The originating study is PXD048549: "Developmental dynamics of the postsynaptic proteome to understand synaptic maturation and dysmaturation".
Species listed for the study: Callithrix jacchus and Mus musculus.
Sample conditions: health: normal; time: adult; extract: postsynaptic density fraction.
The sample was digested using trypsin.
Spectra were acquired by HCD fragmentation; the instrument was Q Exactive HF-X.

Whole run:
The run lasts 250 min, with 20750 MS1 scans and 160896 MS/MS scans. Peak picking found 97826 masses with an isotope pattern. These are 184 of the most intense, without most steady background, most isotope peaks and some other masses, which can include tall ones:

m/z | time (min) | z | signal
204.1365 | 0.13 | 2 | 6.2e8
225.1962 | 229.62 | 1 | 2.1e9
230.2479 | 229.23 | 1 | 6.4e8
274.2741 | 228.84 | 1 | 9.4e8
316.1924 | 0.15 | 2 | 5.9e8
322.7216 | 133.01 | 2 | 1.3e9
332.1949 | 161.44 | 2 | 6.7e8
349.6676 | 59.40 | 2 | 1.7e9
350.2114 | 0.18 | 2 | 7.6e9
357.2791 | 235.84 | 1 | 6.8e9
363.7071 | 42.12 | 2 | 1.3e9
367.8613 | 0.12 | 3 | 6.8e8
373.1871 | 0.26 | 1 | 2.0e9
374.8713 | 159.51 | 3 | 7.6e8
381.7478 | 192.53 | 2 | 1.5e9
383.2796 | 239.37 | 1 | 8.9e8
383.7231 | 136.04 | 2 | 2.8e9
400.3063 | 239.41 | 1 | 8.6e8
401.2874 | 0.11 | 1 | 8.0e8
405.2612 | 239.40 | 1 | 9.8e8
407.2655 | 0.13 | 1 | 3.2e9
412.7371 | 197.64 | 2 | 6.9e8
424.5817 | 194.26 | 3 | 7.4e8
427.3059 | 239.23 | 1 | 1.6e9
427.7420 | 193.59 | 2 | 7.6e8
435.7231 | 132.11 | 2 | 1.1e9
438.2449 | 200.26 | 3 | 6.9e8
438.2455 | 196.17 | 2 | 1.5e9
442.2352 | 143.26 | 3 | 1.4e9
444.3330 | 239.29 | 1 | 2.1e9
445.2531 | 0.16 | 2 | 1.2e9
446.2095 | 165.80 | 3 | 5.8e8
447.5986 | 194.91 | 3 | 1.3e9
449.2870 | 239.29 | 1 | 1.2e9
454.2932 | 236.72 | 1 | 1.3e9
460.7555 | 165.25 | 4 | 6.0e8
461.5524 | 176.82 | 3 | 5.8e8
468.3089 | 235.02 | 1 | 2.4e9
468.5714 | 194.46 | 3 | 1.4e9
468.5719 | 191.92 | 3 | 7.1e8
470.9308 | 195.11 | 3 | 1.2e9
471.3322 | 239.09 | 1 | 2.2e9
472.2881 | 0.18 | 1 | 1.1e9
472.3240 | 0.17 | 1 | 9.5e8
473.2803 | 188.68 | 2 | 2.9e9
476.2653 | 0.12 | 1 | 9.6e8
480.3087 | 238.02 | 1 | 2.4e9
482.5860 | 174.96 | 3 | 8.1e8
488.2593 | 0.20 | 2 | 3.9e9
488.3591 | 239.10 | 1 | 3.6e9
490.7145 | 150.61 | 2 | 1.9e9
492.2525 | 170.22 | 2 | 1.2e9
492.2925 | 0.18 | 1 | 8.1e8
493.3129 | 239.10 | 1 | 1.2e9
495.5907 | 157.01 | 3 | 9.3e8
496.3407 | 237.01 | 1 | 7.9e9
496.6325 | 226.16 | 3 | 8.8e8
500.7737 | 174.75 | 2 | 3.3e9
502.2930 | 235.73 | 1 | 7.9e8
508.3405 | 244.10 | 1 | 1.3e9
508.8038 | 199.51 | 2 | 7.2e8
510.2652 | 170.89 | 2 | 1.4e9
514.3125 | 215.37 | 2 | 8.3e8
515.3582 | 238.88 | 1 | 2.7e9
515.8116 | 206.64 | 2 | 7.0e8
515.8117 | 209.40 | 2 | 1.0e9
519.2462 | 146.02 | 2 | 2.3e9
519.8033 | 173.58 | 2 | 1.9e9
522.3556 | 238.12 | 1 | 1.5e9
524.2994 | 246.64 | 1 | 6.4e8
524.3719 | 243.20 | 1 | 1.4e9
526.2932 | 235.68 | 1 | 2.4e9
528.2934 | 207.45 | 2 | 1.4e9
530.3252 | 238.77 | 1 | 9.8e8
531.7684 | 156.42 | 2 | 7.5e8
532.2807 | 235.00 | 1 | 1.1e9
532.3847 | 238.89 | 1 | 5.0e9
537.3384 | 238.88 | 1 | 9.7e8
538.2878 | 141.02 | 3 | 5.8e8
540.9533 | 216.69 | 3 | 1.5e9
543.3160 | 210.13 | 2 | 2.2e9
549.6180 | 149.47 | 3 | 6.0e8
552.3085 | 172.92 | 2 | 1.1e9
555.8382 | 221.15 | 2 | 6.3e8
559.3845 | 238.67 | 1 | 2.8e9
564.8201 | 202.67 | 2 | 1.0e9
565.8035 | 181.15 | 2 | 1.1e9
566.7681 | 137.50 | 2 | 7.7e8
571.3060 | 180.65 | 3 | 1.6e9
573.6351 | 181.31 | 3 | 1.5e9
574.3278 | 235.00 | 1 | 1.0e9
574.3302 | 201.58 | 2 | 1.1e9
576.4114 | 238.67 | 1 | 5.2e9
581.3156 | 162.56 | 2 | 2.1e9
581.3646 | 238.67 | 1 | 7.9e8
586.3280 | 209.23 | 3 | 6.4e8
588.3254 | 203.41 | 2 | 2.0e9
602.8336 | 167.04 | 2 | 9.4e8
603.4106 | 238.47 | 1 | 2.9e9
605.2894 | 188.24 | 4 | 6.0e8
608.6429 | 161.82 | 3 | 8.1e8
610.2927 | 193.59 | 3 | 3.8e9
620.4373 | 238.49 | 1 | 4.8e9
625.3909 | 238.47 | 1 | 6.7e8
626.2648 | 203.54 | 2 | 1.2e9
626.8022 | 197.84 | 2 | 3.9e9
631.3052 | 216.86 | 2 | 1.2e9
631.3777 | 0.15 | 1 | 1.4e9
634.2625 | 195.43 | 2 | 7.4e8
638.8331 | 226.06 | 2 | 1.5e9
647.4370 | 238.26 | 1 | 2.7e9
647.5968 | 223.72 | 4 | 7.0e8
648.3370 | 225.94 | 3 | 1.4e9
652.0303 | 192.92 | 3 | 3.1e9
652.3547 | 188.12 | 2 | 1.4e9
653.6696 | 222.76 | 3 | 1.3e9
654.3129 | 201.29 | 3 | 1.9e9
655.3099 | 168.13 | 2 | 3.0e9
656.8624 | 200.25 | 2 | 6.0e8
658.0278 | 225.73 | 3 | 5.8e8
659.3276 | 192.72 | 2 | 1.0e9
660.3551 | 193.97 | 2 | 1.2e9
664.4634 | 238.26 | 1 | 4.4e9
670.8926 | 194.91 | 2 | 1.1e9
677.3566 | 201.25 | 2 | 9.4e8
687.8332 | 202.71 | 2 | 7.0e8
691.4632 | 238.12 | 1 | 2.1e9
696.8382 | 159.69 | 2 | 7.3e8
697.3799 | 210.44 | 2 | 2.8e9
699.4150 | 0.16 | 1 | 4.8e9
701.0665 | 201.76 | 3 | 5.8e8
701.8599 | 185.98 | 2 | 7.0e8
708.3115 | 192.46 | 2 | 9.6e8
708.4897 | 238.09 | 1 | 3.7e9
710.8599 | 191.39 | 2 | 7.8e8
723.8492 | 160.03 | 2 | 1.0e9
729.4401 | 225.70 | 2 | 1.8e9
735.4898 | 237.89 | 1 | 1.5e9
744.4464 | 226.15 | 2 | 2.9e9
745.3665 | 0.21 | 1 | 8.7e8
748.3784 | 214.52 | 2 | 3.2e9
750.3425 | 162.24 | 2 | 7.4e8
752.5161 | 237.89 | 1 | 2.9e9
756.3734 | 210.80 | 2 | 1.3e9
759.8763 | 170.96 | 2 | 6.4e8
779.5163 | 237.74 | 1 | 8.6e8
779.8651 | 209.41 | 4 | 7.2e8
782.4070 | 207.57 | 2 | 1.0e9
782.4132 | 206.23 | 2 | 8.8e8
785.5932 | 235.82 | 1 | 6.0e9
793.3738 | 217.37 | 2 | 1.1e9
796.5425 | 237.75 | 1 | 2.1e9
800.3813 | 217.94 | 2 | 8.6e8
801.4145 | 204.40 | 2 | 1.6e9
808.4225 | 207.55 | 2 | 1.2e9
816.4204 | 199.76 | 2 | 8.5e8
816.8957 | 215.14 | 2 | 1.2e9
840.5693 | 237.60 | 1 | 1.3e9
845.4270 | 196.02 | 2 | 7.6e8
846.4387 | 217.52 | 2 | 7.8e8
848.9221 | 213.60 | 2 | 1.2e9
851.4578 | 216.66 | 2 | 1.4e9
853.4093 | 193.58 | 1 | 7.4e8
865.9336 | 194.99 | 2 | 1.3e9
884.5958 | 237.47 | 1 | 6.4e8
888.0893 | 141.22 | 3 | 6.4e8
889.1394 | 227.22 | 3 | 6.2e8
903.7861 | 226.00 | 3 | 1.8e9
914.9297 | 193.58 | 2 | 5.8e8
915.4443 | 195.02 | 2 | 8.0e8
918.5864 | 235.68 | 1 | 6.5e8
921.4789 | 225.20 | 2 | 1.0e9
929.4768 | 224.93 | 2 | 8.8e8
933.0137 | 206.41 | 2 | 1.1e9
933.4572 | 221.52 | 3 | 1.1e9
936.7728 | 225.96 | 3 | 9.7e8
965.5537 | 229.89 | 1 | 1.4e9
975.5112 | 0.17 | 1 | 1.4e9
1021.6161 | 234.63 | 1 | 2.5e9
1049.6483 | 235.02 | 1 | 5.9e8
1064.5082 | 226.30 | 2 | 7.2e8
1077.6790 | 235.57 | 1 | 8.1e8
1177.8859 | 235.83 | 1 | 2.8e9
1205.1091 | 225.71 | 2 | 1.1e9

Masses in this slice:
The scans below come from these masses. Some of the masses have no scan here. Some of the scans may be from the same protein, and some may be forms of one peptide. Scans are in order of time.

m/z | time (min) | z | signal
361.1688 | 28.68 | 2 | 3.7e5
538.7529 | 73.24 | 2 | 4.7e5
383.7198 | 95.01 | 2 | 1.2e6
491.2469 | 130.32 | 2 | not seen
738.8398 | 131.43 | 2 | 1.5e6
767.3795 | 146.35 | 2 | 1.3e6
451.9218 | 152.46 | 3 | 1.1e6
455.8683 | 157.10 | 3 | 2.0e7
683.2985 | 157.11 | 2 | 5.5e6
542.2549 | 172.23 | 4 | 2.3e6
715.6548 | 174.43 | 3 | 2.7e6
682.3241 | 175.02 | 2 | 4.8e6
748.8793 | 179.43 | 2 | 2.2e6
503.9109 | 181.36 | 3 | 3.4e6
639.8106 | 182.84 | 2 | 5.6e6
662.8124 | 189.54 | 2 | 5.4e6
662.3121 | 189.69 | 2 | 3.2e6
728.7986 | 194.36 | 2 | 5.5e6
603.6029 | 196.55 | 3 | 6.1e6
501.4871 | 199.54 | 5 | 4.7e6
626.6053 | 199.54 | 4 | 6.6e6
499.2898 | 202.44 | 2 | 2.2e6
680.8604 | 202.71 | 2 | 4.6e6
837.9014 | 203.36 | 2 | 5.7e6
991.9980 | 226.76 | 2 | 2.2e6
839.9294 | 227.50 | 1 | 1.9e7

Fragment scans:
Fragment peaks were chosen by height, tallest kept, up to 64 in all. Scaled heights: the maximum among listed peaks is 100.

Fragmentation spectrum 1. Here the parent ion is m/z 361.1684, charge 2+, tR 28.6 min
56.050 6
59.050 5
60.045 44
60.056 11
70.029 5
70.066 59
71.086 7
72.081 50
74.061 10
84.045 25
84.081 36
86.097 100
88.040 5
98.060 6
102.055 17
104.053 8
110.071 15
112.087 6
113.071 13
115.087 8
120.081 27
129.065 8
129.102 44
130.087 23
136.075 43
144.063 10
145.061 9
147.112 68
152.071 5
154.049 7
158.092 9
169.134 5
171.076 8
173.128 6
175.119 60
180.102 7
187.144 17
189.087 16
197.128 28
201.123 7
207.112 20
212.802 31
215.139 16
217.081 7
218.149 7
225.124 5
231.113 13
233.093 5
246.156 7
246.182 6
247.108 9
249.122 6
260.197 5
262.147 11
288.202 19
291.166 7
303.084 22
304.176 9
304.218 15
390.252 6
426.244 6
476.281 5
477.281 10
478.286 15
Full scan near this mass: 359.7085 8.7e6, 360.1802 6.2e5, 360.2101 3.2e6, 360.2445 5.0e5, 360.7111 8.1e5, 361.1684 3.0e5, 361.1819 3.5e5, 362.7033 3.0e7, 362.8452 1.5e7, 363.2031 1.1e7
Assignment: no confident match

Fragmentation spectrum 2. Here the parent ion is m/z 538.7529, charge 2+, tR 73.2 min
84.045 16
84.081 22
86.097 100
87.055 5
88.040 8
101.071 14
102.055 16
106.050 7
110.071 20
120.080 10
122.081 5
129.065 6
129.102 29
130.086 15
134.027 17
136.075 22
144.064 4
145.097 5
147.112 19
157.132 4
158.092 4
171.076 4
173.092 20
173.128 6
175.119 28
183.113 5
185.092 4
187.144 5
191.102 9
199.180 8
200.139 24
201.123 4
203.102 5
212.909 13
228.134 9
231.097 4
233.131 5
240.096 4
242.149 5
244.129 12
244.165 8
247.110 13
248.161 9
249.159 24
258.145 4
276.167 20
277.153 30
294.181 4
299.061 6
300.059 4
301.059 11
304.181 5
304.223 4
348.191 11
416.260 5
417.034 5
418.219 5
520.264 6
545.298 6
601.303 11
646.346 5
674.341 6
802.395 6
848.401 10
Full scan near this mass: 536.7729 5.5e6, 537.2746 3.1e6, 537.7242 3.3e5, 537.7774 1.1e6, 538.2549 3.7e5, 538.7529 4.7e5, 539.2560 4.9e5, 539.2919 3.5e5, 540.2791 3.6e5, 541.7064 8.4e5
Assignment: LC(cm)QEEQLR
Match confidence: 90%
Peak annotations: 175.119 -> y1, 416.260 -> y3, 545.298 -> y4, 674.341 -> y5, 802.395 -> y6, 158.092 -> y1-NH3, 247.110 -> a2, 84.045 -> Imm-E-H2O, 86.097 -> Imm-L/I, 101.071 -> Imm-Q, 102.055 -> Imm-E

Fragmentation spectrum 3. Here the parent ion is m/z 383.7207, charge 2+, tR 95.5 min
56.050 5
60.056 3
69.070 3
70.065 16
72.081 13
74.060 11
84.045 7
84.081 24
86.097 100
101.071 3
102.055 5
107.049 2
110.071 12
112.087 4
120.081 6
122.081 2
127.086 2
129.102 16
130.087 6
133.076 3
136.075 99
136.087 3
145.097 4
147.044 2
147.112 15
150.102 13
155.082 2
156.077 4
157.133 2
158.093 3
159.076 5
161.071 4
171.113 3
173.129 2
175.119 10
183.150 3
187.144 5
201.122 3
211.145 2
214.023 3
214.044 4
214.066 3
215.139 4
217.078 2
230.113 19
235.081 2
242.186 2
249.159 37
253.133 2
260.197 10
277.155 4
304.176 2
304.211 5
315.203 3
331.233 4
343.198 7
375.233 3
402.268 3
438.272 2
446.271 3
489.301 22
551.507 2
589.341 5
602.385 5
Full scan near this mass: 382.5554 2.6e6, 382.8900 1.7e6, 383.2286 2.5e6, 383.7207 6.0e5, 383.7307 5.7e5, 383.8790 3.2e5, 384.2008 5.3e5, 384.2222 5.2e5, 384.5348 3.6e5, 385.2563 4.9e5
Assignment: unassigned

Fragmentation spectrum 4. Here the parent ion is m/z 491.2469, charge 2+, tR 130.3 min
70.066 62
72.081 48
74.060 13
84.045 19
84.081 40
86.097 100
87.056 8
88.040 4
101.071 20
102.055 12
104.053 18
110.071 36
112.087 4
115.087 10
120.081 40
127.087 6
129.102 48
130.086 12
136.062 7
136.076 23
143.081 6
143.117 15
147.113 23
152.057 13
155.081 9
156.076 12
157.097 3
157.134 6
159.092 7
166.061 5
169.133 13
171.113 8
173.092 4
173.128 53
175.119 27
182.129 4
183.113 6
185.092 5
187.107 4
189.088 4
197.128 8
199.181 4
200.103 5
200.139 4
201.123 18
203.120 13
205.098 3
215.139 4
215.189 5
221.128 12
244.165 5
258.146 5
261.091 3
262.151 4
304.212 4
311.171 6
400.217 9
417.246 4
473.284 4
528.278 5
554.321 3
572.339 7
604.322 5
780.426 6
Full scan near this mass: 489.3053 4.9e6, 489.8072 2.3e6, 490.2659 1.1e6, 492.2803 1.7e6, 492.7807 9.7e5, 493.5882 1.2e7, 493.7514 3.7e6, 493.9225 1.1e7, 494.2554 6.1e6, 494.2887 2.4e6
Assignment: no confident match

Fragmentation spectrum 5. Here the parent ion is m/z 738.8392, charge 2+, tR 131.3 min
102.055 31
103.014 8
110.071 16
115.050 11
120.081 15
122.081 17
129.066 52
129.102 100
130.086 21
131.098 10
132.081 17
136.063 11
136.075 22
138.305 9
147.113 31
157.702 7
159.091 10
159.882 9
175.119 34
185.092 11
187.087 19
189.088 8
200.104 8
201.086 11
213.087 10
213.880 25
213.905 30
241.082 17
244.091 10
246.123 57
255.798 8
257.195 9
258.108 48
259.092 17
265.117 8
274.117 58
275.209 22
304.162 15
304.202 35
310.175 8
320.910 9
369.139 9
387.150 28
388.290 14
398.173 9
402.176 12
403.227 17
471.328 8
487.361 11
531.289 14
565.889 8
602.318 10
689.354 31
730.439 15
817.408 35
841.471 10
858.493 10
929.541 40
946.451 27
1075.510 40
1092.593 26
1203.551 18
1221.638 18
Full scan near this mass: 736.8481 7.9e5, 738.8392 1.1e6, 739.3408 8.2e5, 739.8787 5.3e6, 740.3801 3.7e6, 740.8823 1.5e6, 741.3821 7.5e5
Assignment: SWQEEQSAQVER
Match confidence: 99%
Peak annotations: 175.119 -> y1, 304.162 -> y2, 403.227 -> y3, 531.289 -> y4, 602.318 -> y5, 689.354 -> y6, 817.408 -> y7, 946.451 -> y8, 1075.510 -> y9, 1203.551 -> y10, 274.117 -> b2, 402.176 -> b3, 246.123 -> a2, 369.139 -> int. QEE-H2O, 387.150 -> int. QEE, 102.055 -> Imm-E, 159.091 -> Imm-W

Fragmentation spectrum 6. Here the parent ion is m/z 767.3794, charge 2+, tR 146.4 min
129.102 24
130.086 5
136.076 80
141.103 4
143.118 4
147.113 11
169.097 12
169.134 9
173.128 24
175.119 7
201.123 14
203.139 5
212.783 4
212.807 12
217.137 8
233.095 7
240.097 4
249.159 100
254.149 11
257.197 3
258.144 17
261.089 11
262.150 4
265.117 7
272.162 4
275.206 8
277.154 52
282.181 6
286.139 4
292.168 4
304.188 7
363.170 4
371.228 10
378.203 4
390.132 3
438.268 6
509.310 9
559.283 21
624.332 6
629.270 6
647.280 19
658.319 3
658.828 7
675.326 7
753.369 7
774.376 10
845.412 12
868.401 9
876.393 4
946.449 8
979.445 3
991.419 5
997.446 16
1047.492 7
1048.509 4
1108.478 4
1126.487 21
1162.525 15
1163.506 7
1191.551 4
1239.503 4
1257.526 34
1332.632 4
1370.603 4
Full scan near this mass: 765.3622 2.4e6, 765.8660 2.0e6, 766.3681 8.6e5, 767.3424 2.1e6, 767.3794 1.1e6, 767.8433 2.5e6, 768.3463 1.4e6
Assignment: SIGLDTTASQPAESR picked at isotope +1
Match confidence: 99%
Peak annotations: 175.119 -> y1, 262.150 -> y2, 559.283 -> y5, 774.376 -> y7, 845.412 -> y8, 946.449 -> y9, 1047.492 -> y10, 1162.525 -> y11, 1332.632 -> y13, 201.123 -> b2, 258.144 -> b3, 371.228 -> b4, 658.319 -> y13-NH3^2+, 173.128 -> a2, 286.139 -> int. GLD

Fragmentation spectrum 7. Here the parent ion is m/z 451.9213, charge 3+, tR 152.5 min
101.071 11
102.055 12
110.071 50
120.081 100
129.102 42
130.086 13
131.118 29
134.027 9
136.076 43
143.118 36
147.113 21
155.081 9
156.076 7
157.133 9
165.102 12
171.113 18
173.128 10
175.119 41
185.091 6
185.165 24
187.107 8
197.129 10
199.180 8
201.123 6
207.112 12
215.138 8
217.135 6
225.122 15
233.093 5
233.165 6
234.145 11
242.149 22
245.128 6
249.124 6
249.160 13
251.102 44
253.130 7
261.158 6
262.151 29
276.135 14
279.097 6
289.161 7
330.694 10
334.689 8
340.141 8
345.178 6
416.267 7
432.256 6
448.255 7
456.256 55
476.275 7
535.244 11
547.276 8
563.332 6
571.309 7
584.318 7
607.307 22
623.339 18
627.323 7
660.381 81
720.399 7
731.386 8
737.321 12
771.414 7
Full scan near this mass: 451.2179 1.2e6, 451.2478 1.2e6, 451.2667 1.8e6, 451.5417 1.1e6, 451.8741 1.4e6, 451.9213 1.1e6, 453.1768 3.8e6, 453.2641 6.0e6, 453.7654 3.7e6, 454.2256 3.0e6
Assignment: LVGLEASHVSSVR
Match confidence: 90%
Peak annotations: 175.119 -> y1, 448.255 -> y4, 771.414 -> y7, 571.309 -> y11^2+, 185.165 -> a2, 102.055 -> Imm-E, 110.071 -> Imm-H

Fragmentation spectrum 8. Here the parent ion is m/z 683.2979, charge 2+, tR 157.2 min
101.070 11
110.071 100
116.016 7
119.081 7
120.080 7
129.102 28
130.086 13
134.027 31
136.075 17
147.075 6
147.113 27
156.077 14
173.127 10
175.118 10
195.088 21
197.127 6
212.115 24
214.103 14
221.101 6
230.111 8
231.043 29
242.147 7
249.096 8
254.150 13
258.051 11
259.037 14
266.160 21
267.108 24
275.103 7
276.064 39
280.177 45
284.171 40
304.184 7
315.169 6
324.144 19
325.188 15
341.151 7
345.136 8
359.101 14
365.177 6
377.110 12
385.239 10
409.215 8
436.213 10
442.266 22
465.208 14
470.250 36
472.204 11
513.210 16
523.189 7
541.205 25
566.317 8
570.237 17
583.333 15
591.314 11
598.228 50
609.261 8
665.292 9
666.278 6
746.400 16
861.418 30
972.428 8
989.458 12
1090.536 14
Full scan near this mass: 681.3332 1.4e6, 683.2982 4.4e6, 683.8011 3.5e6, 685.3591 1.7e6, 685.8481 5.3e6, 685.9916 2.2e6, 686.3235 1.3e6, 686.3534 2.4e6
Assignment: C(cm)NTQDYIWHK
Match confidence: 99%
Peak annotations: 147.113 -> y1, 284.171 -> y2, 470.250 -> y3, 583.333 -> y4, 746.400 -> y5, 861.418 -> y6, 1090.536 -> y8, 276.064 -> b2, 377.110 -> b3, 129.102 -> y1-H2O, 130.086 -> y1-NH3, 266.160 -> y2-H2O, 258.051 -> b2-H2O, 259.037 -> b2-NH3, 359.101 -> b3-H2O, 134.027 -> a1, 230.111 -> int. TQ, 324.144 -> int. WH, 101.070 -> Imm-Q, 110.071 -> Imm-H, 136.075 -> Imm-Y

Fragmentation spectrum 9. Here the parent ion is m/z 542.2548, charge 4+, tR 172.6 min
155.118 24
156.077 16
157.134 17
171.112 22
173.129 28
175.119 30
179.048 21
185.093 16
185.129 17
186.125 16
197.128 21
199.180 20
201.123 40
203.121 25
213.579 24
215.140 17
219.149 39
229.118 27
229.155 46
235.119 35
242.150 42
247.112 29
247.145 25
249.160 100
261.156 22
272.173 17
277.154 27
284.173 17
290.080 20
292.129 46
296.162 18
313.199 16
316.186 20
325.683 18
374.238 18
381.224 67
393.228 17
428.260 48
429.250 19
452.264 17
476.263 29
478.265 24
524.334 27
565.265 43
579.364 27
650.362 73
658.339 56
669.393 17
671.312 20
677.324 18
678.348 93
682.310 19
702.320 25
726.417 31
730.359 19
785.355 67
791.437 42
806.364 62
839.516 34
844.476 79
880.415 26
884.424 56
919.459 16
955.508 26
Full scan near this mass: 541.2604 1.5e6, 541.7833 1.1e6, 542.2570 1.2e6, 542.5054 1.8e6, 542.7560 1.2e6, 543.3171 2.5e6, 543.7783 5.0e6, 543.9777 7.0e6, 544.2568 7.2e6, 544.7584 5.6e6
Assignment: ALAHYDNVIC(cm)QDDPTAPHK
Match confidence: 99%
Peak annotations: 284.173 -> y2, 381.224 -> y3, 452.264 -> y4, 277.154 -> y5^2+, 650.362 -> y6, 325.683 -> y6^2+, 880.415 -> y8, 185.129 -> b2, 393.228 -> b4, 671.312 -> b6, 785.355 -> b7, 884.424 -> b8, 682.310 -> y12-H2O^2+, 157.134 -> a2

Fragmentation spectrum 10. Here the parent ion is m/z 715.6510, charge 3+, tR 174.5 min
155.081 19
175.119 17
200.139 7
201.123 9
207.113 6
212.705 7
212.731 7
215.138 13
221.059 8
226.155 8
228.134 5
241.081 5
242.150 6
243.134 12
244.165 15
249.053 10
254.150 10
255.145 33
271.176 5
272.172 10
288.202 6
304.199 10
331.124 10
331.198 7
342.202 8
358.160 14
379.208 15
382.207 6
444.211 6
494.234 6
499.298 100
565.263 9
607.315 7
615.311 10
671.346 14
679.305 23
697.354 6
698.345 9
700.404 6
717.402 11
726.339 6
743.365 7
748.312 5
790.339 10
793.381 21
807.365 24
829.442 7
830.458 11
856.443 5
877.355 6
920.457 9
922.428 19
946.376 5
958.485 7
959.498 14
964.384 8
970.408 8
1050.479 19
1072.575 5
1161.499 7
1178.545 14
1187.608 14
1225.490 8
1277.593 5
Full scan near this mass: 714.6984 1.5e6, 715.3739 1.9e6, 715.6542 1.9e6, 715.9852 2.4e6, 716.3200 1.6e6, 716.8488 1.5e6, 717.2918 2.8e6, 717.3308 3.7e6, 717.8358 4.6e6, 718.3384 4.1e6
Assignment: SC(cm)LKEEESFNIQNSM(ox)SPK
Match confidence: 99%
Peak annotations: 244.165 -> y2, 331.198 -> y3, 565.263 -> y5, 679.305 -> y6, 807.365 -> y7, 920.457 -> y8, 249.053 -> b2, 748.312 -> b6, 877.355 -> b7, 964.384 -> b8, 1225.490 -> b10, 226.155 -> y2-H2O, 615.311 -> y6-CH4SO, 743.365 -> y7-CH4SO, 790.339 -> y7-NH3, 946.376 -> b8-H2O, 221.059 -> a2

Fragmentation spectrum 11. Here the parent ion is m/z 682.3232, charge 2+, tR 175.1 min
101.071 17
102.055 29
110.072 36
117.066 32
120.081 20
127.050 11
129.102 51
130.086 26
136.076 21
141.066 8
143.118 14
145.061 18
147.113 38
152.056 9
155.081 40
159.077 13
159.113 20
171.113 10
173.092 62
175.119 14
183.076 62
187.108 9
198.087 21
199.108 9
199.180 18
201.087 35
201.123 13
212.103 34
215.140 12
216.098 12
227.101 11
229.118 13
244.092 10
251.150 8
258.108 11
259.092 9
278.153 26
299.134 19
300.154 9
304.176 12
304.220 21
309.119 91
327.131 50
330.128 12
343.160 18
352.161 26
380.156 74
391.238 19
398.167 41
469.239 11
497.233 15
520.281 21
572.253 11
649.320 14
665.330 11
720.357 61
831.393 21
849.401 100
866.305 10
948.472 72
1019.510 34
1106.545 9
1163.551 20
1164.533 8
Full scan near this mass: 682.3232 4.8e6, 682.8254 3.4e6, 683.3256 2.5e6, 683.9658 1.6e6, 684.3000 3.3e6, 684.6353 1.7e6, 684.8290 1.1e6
Assignment: EAGSAVEAEELMK
Match confidence: 99%
Peak annotations: 147.113 -> y1, 278.153 -> y2, 391.238 -> y3, 520.281 -> y4, 649.320 -> y5, 720.357 -> y6, 849.401 -> y7, 948.472 -> y8, 1019.510 -> y9, 1106.545 -> y10, 1163.551 -> y11, 201.087 -> b2, 258.108 -> b3, 129.102 -> y1-H2O, 130.086 -> y1-NH3, 831.393 -> y7-H2O, 183.076 -> b2-H2O, 327.131 -> b4-H2O, 398.167 -> b5-H2O, 497.233 -> b6-H2O, 102.055 -> a1, 173.092 -> a2, 117.066 -> int. GS-CO, 127.050 -> int. GS-H2O, 141.066 -> int. SA-H2O, 143.118 -> int. AV-CO, 145.061 -> int. GS, 159.077 -> int. SA, 171.113 -> int. AV, 198.087 -> int. AGS-H2O, 201.123 -> int. VE-CO, 216.098 -> int. AGS, 229.118 -> int. VE, 259.092 -> int. EE, 300.154 -> int. AVE, 330.128 -> int. EAE

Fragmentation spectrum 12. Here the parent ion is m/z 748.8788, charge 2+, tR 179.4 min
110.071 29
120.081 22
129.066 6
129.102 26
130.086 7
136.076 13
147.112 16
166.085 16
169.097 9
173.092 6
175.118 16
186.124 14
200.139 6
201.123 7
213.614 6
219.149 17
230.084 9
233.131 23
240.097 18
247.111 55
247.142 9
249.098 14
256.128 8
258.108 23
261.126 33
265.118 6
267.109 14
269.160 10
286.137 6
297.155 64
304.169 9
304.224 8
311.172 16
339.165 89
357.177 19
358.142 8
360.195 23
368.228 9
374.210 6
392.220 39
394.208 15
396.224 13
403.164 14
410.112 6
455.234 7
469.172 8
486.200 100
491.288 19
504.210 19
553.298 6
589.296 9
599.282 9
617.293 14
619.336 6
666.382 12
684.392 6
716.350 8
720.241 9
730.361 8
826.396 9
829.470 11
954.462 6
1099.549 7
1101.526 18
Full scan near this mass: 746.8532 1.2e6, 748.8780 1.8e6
Assignment: FVGFISQHYSPSK
Match confidence: 45%
Peak annotations: 147.112 -> y1, 247.142 -> b2, 304.169 -> b3, 129.102 -> y1-H2O, 130.086 -> y1-NH3, 617.293 -> y11-NH3^2+, 219.149 -> a2, 110.071 -> Imm-H, 120.081 -> Imm-F, 136.076 -> Imm-Y

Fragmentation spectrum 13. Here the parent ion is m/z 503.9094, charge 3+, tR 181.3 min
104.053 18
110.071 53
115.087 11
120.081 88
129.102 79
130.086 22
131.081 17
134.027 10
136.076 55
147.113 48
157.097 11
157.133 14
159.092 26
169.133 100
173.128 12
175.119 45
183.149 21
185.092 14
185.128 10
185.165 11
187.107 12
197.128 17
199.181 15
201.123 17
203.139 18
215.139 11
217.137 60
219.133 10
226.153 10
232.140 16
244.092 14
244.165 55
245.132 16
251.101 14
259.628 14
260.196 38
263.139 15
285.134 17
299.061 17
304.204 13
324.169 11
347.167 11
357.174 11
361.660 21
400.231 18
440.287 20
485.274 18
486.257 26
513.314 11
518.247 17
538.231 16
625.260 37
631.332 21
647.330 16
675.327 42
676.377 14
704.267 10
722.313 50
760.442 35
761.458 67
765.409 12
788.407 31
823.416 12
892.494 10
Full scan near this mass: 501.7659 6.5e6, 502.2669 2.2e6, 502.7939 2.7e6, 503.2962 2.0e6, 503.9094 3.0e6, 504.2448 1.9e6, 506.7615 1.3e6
Assignment: FC(cm)RPLLPSC(cm)TTR
Match confidence: 90%
Peak annotations: 175.119 -> y1, 538.231 -> y4, 625.260 -> y5, 722.313 -> y6, 361.660 -> y6^2+, 675.327 -> b5, 788.407 -> b6, 647.330 -> a5, 120.081 -> Imm-F

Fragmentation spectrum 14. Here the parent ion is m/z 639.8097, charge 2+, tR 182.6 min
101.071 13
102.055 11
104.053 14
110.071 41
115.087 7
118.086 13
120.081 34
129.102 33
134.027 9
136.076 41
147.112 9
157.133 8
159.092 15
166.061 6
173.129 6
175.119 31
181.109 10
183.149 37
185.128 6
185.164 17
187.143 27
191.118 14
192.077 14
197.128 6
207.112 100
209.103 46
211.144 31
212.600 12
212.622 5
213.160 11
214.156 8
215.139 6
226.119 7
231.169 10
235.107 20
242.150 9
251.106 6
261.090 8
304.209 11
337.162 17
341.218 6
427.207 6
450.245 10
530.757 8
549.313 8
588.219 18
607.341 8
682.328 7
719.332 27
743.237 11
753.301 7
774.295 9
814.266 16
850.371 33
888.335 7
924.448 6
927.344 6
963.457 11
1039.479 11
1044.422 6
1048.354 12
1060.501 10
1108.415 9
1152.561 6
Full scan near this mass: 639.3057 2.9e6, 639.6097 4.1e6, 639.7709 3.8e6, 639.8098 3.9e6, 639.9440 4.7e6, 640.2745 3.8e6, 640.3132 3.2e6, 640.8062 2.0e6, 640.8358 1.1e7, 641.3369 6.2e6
Assignment: AFPLMGETQER
Match confidence: 99%
Peak annotations: 175.119 -> y1, 719.332 -> y6, 850.371 -> y7, 963.457 -> y8, 1060.501 -> y9, 530.757 -> y9^2+, 191.118 -> a2, 101.071 -> Imm-Q, 102.055 -> Imm-E, 104.053 -> Imm-M, 120.081 -> Imm-F
Probably co-isolated: AHQLVMEGYNWC(cm)HDR, charge 3, m/z 639.61; its peaks: 209.103 -> b2, 337.162 -> b3, 427.207 -> y3, 450.245 -> b4, 549.313 -> b5, 588.219 -> y4, 774.295 -> y5, 888.335 -> y6

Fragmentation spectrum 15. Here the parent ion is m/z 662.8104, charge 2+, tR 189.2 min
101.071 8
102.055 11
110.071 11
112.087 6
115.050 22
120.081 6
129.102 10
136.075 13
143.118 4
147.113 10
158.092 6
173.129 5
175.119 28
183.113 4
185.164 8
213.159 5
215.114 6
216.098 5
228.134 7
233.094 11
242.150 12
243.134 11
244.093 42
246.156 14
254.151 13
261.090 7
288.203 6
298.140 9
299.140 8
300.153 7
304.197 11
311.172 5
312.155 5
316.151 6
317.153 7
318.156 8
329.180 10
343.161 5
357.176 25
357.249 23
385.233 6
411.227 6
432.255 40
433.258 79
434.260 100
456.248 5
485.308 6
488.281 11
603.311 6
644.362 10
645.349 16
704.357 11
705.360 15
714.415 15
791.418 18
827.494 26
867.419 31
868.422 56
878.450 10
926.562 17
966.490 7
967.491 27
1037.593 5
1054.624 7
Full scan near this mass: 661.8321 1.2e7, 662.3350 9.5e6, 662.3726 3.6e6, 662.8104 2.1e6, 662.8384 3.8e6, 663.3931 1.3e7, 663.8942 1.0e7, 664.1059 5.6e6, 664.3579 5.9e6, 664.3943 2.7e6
Assignment: VC(cm)GQSPPFQFR picked at isotope +1
Match confidence: 60%
Peak annotations: 175.119 -> y1, 791.418 -> y6, 878.450 -> y7, 261.090 -> b2, 158.092 -> y1-NH3, 233.094 -> a2, 101.071 -> Imm-Q, 112.087 -> Imm-R-NH3, 120.081 -> Imm-F

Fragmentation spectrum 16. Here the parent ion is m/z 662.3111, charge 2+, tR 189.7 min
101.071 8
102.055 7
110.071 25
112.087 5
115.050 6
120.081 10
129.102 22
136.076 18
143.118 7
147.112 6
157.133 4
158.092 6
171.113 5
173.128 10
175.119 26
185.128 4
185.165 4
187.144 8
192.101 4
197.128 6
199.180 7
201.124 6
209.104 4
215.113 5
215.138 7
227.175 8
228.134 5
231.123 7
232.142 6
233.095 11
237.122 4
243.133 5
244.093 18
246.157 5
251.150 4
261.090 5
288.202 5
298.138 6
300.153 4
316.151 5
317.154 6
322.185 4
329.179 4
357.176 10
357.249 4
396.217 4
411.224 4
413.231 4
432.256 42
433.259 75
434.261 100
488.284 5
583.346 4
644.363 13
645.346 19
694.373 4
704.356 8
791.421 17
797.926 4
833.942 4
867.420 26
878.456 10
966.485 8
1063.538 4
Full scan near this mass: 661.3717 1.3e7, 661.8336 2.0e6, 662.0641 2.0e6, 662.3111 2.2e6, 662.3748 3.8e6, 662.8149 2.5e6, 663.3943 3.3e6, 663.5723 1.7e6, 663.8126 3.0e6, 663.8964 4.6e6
Assignment: VC(cm)GQSPPFQFR
Match confidence: 90%
Peak annotations: 175.119 -> y1, 322.185 -> y2, 694.373 -> y5, 791.421 -> y6, 396.217 -> y6^2+, 878.456 -> y7, 1063.538 -> y9, 261.090 -> b2, 158.092 -> y1-NH3, 233.095 -> a2, 101.071 -> Imm-Q, 112.087 -> Imm-R-NH3, 120.081 -> Imm-F

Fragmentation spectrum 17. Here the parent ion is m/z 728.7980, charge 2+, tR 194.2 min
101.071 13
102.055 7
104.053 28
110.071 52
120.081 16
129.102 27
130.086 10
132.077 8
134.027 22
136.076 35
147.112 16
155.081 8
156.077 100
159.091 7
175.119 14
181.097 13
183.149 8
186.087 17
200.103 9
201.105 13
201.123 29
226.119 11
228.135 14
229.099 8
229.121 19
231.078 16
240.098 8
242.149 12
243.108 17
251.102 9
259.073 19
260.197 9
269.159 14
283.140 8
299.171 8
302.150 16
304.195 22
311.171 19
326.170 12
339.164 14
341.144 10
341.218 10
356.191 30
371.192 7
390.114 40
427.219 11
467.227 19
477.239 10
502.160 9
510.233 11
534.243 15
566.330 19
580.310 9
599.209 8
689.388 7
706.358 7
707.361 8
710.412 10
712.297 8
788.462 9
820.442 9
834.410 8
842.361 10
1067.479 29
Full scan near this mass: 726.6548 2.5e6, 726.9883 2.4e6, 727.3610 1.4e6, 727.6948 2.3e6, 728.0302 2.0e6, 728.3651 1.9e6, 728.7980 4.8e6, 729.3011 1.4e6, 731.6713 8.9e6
Assignment: MPC(cm)PQDC(cm)PISLH
Match confidence: 99%
Peak annotations: 156.077 -> y1, 269.159 -> y2, 356.191 -> y3, 566.330 -> y5, 842.361 -> y7, 1067.479 -> y9, 534.243 -> y9^2+, 229.099 -> b2, 390.114 -> b3, 201.105 -> a2, 341.144 -> int. PQD, 502.160 -> int. C(cm)PQD, 599.209 -> int. PC(cm)PQD, 712.297 -> int. PQDC(cm)PI, 101.071 -> Imm-Q, 104.053 -> Imm-M, 110.071 -> Imm-H

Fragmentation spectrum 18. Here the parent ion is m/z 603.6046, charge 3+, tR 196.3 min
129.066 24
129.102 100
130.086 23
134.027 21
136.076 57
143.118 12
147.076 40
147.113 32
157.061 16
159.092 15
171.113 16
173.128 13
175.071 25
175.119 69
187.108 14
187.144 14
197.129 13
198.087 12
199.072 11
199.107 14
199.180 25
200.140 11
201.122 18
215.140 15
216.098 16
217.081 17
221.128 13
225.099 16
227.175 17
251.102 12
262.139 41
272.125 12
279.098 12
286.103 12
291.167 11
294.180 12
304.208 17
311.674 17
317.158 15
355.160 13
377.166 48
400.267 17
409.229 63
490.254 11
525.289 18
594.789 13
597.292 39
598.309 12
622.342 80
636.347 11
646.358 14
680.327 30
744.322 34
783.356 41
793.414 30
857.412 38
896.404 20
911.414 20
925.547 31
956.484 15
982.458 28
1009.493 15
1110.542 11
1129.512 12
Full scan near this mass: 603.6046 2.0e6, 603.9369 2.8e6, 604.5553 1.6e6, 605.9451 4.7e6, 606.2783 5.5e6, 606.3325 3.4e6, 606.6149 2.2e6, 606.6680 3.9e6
Assignment: none found

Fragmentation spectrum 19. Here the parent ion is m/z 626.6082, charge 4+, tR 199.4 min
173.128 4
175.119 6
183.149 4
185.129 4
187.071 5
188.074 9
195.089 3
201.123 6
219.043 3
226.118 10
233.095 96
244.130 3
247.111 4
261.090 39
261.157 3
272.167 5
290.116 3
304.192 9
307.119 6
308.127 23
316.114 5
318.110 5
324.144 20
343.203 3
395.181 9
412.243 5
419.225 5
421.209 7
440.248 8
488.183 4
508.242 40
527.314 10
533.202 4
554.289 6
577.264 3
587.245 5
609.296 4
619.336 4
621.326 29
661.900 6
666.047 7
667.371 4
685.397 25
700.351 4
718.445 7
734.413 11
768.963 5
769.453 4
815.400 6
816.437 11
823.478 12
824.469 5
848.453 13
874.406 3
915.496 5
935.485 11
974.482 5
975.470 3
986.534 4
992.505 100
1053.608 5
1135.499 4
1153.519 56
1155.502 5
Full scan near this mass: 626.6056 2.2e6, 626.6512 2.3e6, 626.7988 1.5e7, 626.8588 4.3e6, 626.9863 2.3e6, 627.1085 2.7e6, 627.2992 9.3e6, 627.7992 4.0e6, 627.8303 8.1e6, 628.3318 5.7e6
Assignment: WHAIPPQHTLGLVPGSSIALRPR
Match confidence: 90%
Peak annotations: 175.119 -> y1, 272.167 -> y2, 1053.608 -> y10, 527.314 -> y10^2+, 661.900 -> y13^2+, 718.445 -> y14^2+, 768.963 -> y15^2+, 666.047 -> y19^3+, 324.144 -> b2, 395.181 -> b3, 667.371 -> b12-H2O^2+

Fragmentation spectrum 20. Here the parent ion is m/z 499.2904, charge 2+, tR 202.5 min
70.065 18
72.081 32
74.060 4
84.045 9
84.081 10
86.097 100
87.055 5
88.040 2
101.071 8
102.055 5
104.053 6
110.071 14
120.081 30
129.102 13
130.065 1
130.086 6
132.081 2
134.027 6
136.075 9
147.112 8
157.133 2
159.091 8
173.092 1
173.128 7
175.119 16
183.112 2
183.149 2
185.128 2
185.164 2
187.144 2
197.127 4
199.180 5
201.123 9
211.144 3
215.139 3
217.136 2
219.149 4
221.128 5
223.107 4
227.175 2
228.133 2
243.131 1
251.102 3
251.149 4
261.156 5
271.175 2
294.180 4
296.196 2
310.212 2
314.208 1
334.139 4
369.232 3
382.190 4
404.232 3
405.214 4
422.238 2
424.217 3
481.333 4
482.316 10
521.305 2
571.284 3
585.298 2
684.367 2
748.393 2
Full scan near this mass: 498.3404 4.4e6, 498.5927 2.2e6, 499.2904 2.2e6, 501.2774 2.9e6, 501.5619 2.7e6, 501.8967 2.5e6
Assignment: ISLLFYNK
Match confidence: 99%
Peak annotations: 147.112 -> y1, 261.156 -> y2, 424.217 -> y3, 571.284 -> y4, 684.367 -> y5, 201.123 -> b2, 314.208 -> b3, 129.102 -> y1-H2O, 130.086 -> y1-NH3, 183.112 -> b2-H2O, 296.196 -> b3-H2O, 173.128 -> a2, 199.180 -> int. LL-CO, 227.175 -> int. LL, 84.081 -> Imm-K-NH3, 86.097 -> Imm-L/I, 87.055 -> Imm-N, 120.081 -> Imm-F, 136.075 -> Imm-Y

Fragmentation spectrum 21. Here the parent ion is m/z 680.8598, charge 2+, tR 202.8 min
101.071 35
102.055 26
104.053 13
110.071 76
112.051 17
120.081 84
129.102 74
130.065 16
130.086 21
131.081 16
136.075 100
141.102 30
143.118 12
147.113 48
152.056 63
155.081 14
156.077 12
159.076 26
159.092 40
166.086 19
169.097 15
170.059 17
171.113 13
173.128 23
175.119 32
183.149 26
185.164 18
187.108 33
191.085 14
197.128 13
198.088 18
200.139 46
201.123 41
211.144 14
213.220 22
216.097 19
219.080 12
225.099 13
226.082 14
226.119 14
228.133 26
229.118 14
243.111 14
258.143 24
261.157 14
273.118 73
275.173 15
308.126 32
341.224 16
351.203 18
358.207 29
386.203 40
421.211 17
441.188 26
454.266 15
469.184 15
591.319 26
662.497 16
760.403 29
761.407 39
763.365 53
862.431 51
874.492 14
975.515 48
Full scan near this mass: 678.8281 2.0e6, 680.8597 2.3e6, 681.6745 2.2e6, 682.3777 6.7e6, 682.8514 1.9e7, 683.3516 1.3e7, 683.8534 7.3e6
Assignment: SANILVGN(deam)GLIC(cm)K
Match confidence: 95%
Peak annotations: 147.113 -> y1, 308.126 -> y2, 421.211 -> y3, 591.319 -> y5, 763.365 -> y7, 862.431 -> y8, 975.515 -> y9, 159.076 -> b2, 273.118 -> b3, 386.203 -> b4, 129.102 -> y1-H2O, 130.086 -> y1-NH3, 131.081 -> a2, 358.207 -> a4

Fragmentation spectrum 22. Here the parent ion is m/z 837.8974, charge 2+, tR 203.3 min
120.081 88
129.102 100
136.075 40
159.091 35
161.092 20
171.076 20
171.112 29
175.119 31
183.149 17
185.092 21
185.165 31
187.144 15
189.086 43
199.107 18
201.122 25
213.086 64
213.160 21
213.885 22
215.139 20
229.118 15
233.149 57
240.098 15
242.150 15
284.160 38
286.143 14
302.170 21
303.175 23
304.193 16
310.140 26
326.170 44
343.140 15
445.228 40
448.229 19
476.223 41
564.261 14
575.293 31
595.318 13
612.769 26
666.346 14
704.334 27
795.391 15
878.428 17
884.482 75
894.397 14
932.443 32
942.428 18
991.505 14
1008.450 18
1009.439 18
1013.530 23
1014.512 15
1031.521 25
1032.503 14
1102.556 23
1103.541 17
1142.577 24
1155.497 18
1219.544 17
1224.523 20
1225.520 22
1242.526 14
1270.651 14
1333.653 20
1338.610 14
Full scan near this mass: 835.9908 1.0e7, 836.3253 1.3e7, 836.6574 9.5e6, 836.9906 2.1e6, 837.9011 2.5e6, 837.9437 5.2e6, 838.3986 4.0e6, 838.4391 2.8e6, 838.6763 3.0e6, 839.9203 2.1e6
Assignment: TPSELHNDNFSLSTI
Match confidence: 99%
Peak annotations: 233.149 -> y2, 199.107 -> b2, 286.143 -> b3, 894.397 -> b8, 1008.450 -> b9, 1155.497 -> b10, 1242.526 -> b11, 215.139 -> y2-H2O, 302.170 -> y3-H2O, 878.428 -> y8-H2O, 1224.523 -> b11-H2O, 1225.520 -> b11-NH3, 612.769 -> b11-H2O^2+, 1338.610 -> b12-NH3, 171.112 -> a2, 120.081 -> Imm-F

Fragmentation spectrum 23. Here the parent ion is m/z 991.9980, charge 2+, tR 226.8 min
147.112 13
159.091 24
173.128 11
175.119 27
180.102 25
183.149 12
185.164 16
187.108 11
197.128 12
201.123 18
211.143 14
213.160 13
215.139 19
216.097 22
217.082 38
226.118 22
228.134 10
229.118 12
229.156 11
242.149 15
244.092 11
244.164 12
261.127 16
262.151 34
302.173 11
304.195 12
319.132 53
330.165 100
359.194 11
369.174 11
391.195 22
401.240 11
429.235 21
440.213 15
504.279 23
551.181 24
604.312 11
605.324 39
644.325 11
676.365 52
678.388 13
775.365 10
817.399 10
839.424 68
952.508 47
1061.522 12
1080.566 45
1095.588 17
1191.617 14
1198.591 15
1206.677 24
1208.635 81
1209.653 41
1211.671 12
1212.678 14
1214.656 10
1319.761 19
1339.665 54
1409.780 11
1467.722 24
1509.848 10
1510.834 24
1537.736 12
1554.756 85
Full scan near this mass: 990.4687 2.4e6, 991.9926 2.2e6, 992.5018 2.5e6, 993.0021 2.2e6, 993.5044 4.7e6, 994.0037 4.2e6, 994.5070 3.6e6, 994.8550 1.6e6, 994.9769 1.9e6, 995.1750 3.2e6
Assignment: TDLVSQMQQLYATLESR
Match confidence: 99%
Peak annotations: 175.119 -> y1, 262.151 -> y2, 391.195 -> y3, 504.279 -> y4, 605.324 -> y5, 676.365 -> y6, 839.424 -> y7, 952.508 -> y8, 1080.566 -> y9, 1208.635 -> y10, 1339.665 -> y11, 1467.722 -> y12, 1554.756 -> y13, 217.082 -> b2, 330.165 -> b3, 429.235 -> b4, 644.325 -> b6, 775.365 -> b7, 1537.736 -> y13-NH3, 302.173 -> a3, 401.240 -> a4, 185.164 -> int. LV-CO, 187.108 -> int. VS, 197.128 -> int. TL-H2O, 201.123 -> int. DL-CO, 213.160 -> int. LV, 215.139 -> int. TL, 216.097 -> int. SQ, 229.118 -> int. DL, 242.149 -> int. QL

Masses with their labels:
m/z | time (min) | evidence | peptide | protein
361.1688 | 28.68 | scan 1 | unlabelled | -
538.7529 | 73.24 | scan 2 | LC(cm)QEEQLR | PSD2
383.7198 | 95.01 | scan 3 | unlabelled | -
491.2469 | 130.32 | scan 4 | unlabelled | -
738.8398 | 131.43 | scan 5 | SWQEEQSAQVER | CALCOCO1
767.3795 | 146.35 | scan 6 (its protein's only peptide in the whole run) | SIGLDTTASQPAESR picked at isotope +1 | RFTN2 (rests on one peptide)
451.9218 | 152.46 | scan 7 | LVGLEASHVSSVR | RDH13
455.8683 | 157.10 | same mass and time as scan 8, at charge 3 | C(cm)NTQDYIWHK | CSPG5
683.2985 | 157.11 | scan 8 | C(cm)NTQDYIWHK | CSPG5
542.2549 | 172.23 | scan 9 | ALAHYDNVIC(cm)QDDPTAPHK | CSPG5
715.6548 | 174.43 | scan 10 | SC(cm)LKEEESFNIQNSM(ox)SPK | CSPG5
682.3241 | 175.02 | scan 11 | EAGSAVEAEELMK | CSPG5
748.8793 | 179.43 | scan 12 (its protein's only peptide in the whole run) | FVGFISQHYSPSK (only a guess) | RFTN2, if the peptide is right (rests on one peptide)
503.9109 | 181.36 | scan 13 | FC(cm)RPLLPSC(cm)TTR | PSD2
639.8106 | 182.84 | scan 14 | AFPLMGETQER | PSD2
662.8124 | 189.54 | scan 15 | VC(cm)GQSPPFQFR picked at isotope +1 (uncertain) | CALCOCO1, if the peptide is right
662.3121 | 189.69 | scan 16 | VC(cm)GQSPPFQFR | CALCOCO1
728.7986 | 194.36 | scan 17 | MPC(cm)PQDC(cm)PISLH | Fyn
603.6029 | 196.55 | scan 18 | unlabelled | -
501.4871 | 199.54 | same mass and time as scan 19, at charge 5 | WHAIPPQHTLGLVPGSSIALRPR | CSPG5
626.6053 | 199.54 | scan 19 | WHAIPPQHTLGLVPGSSIALRPR | CSPG5
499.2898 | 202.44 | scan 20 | ISLLFYNK | ADCY2
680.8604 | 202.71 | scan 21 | SANILVGN(deam)GLIC(cm)K | Fyn
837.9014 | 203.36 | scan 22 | TPSELHNDNFSLSTI | CSPG5
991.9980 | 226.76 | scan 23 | TDLVSQMQQLYATLESR | KAZN
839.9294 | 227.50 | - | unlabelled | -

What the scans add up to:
- Scans 2, 13 and 14: 3 peptides of Pleckstrin and Sec7 domain containing 2 (PSD2, A0A8I4A4P2). These scans cover residues 434-444 and 705-724 of its 834 residues.
- Scans 5 and 16: 2 peptides of Calcium-binding and coiled-coil domain-containing protein 1 (CALCOCO1, F7IFB5). These scans cover residues 109-119 and 305-316 of its 715 residues. Scan 15 may belong here too.
- Scans 8, 9, 10, 11, 19 and 22: 6 peptides of Chondroitin sulfate proteoglycan 5 isoform 3 (CSPG5, A0A8J8XFY3). These scans cover residues 35-47, 320-342, 399-408, 465-479, 503-521 and 528-545 of its 566 residues.
- Scans 17 and 21: 2 peptides of Tyrosine-protein kinase Fyn (Fyn, P39688, Mus musculus). These scans cover residues 393-405 and 485-496 of its 537 residues.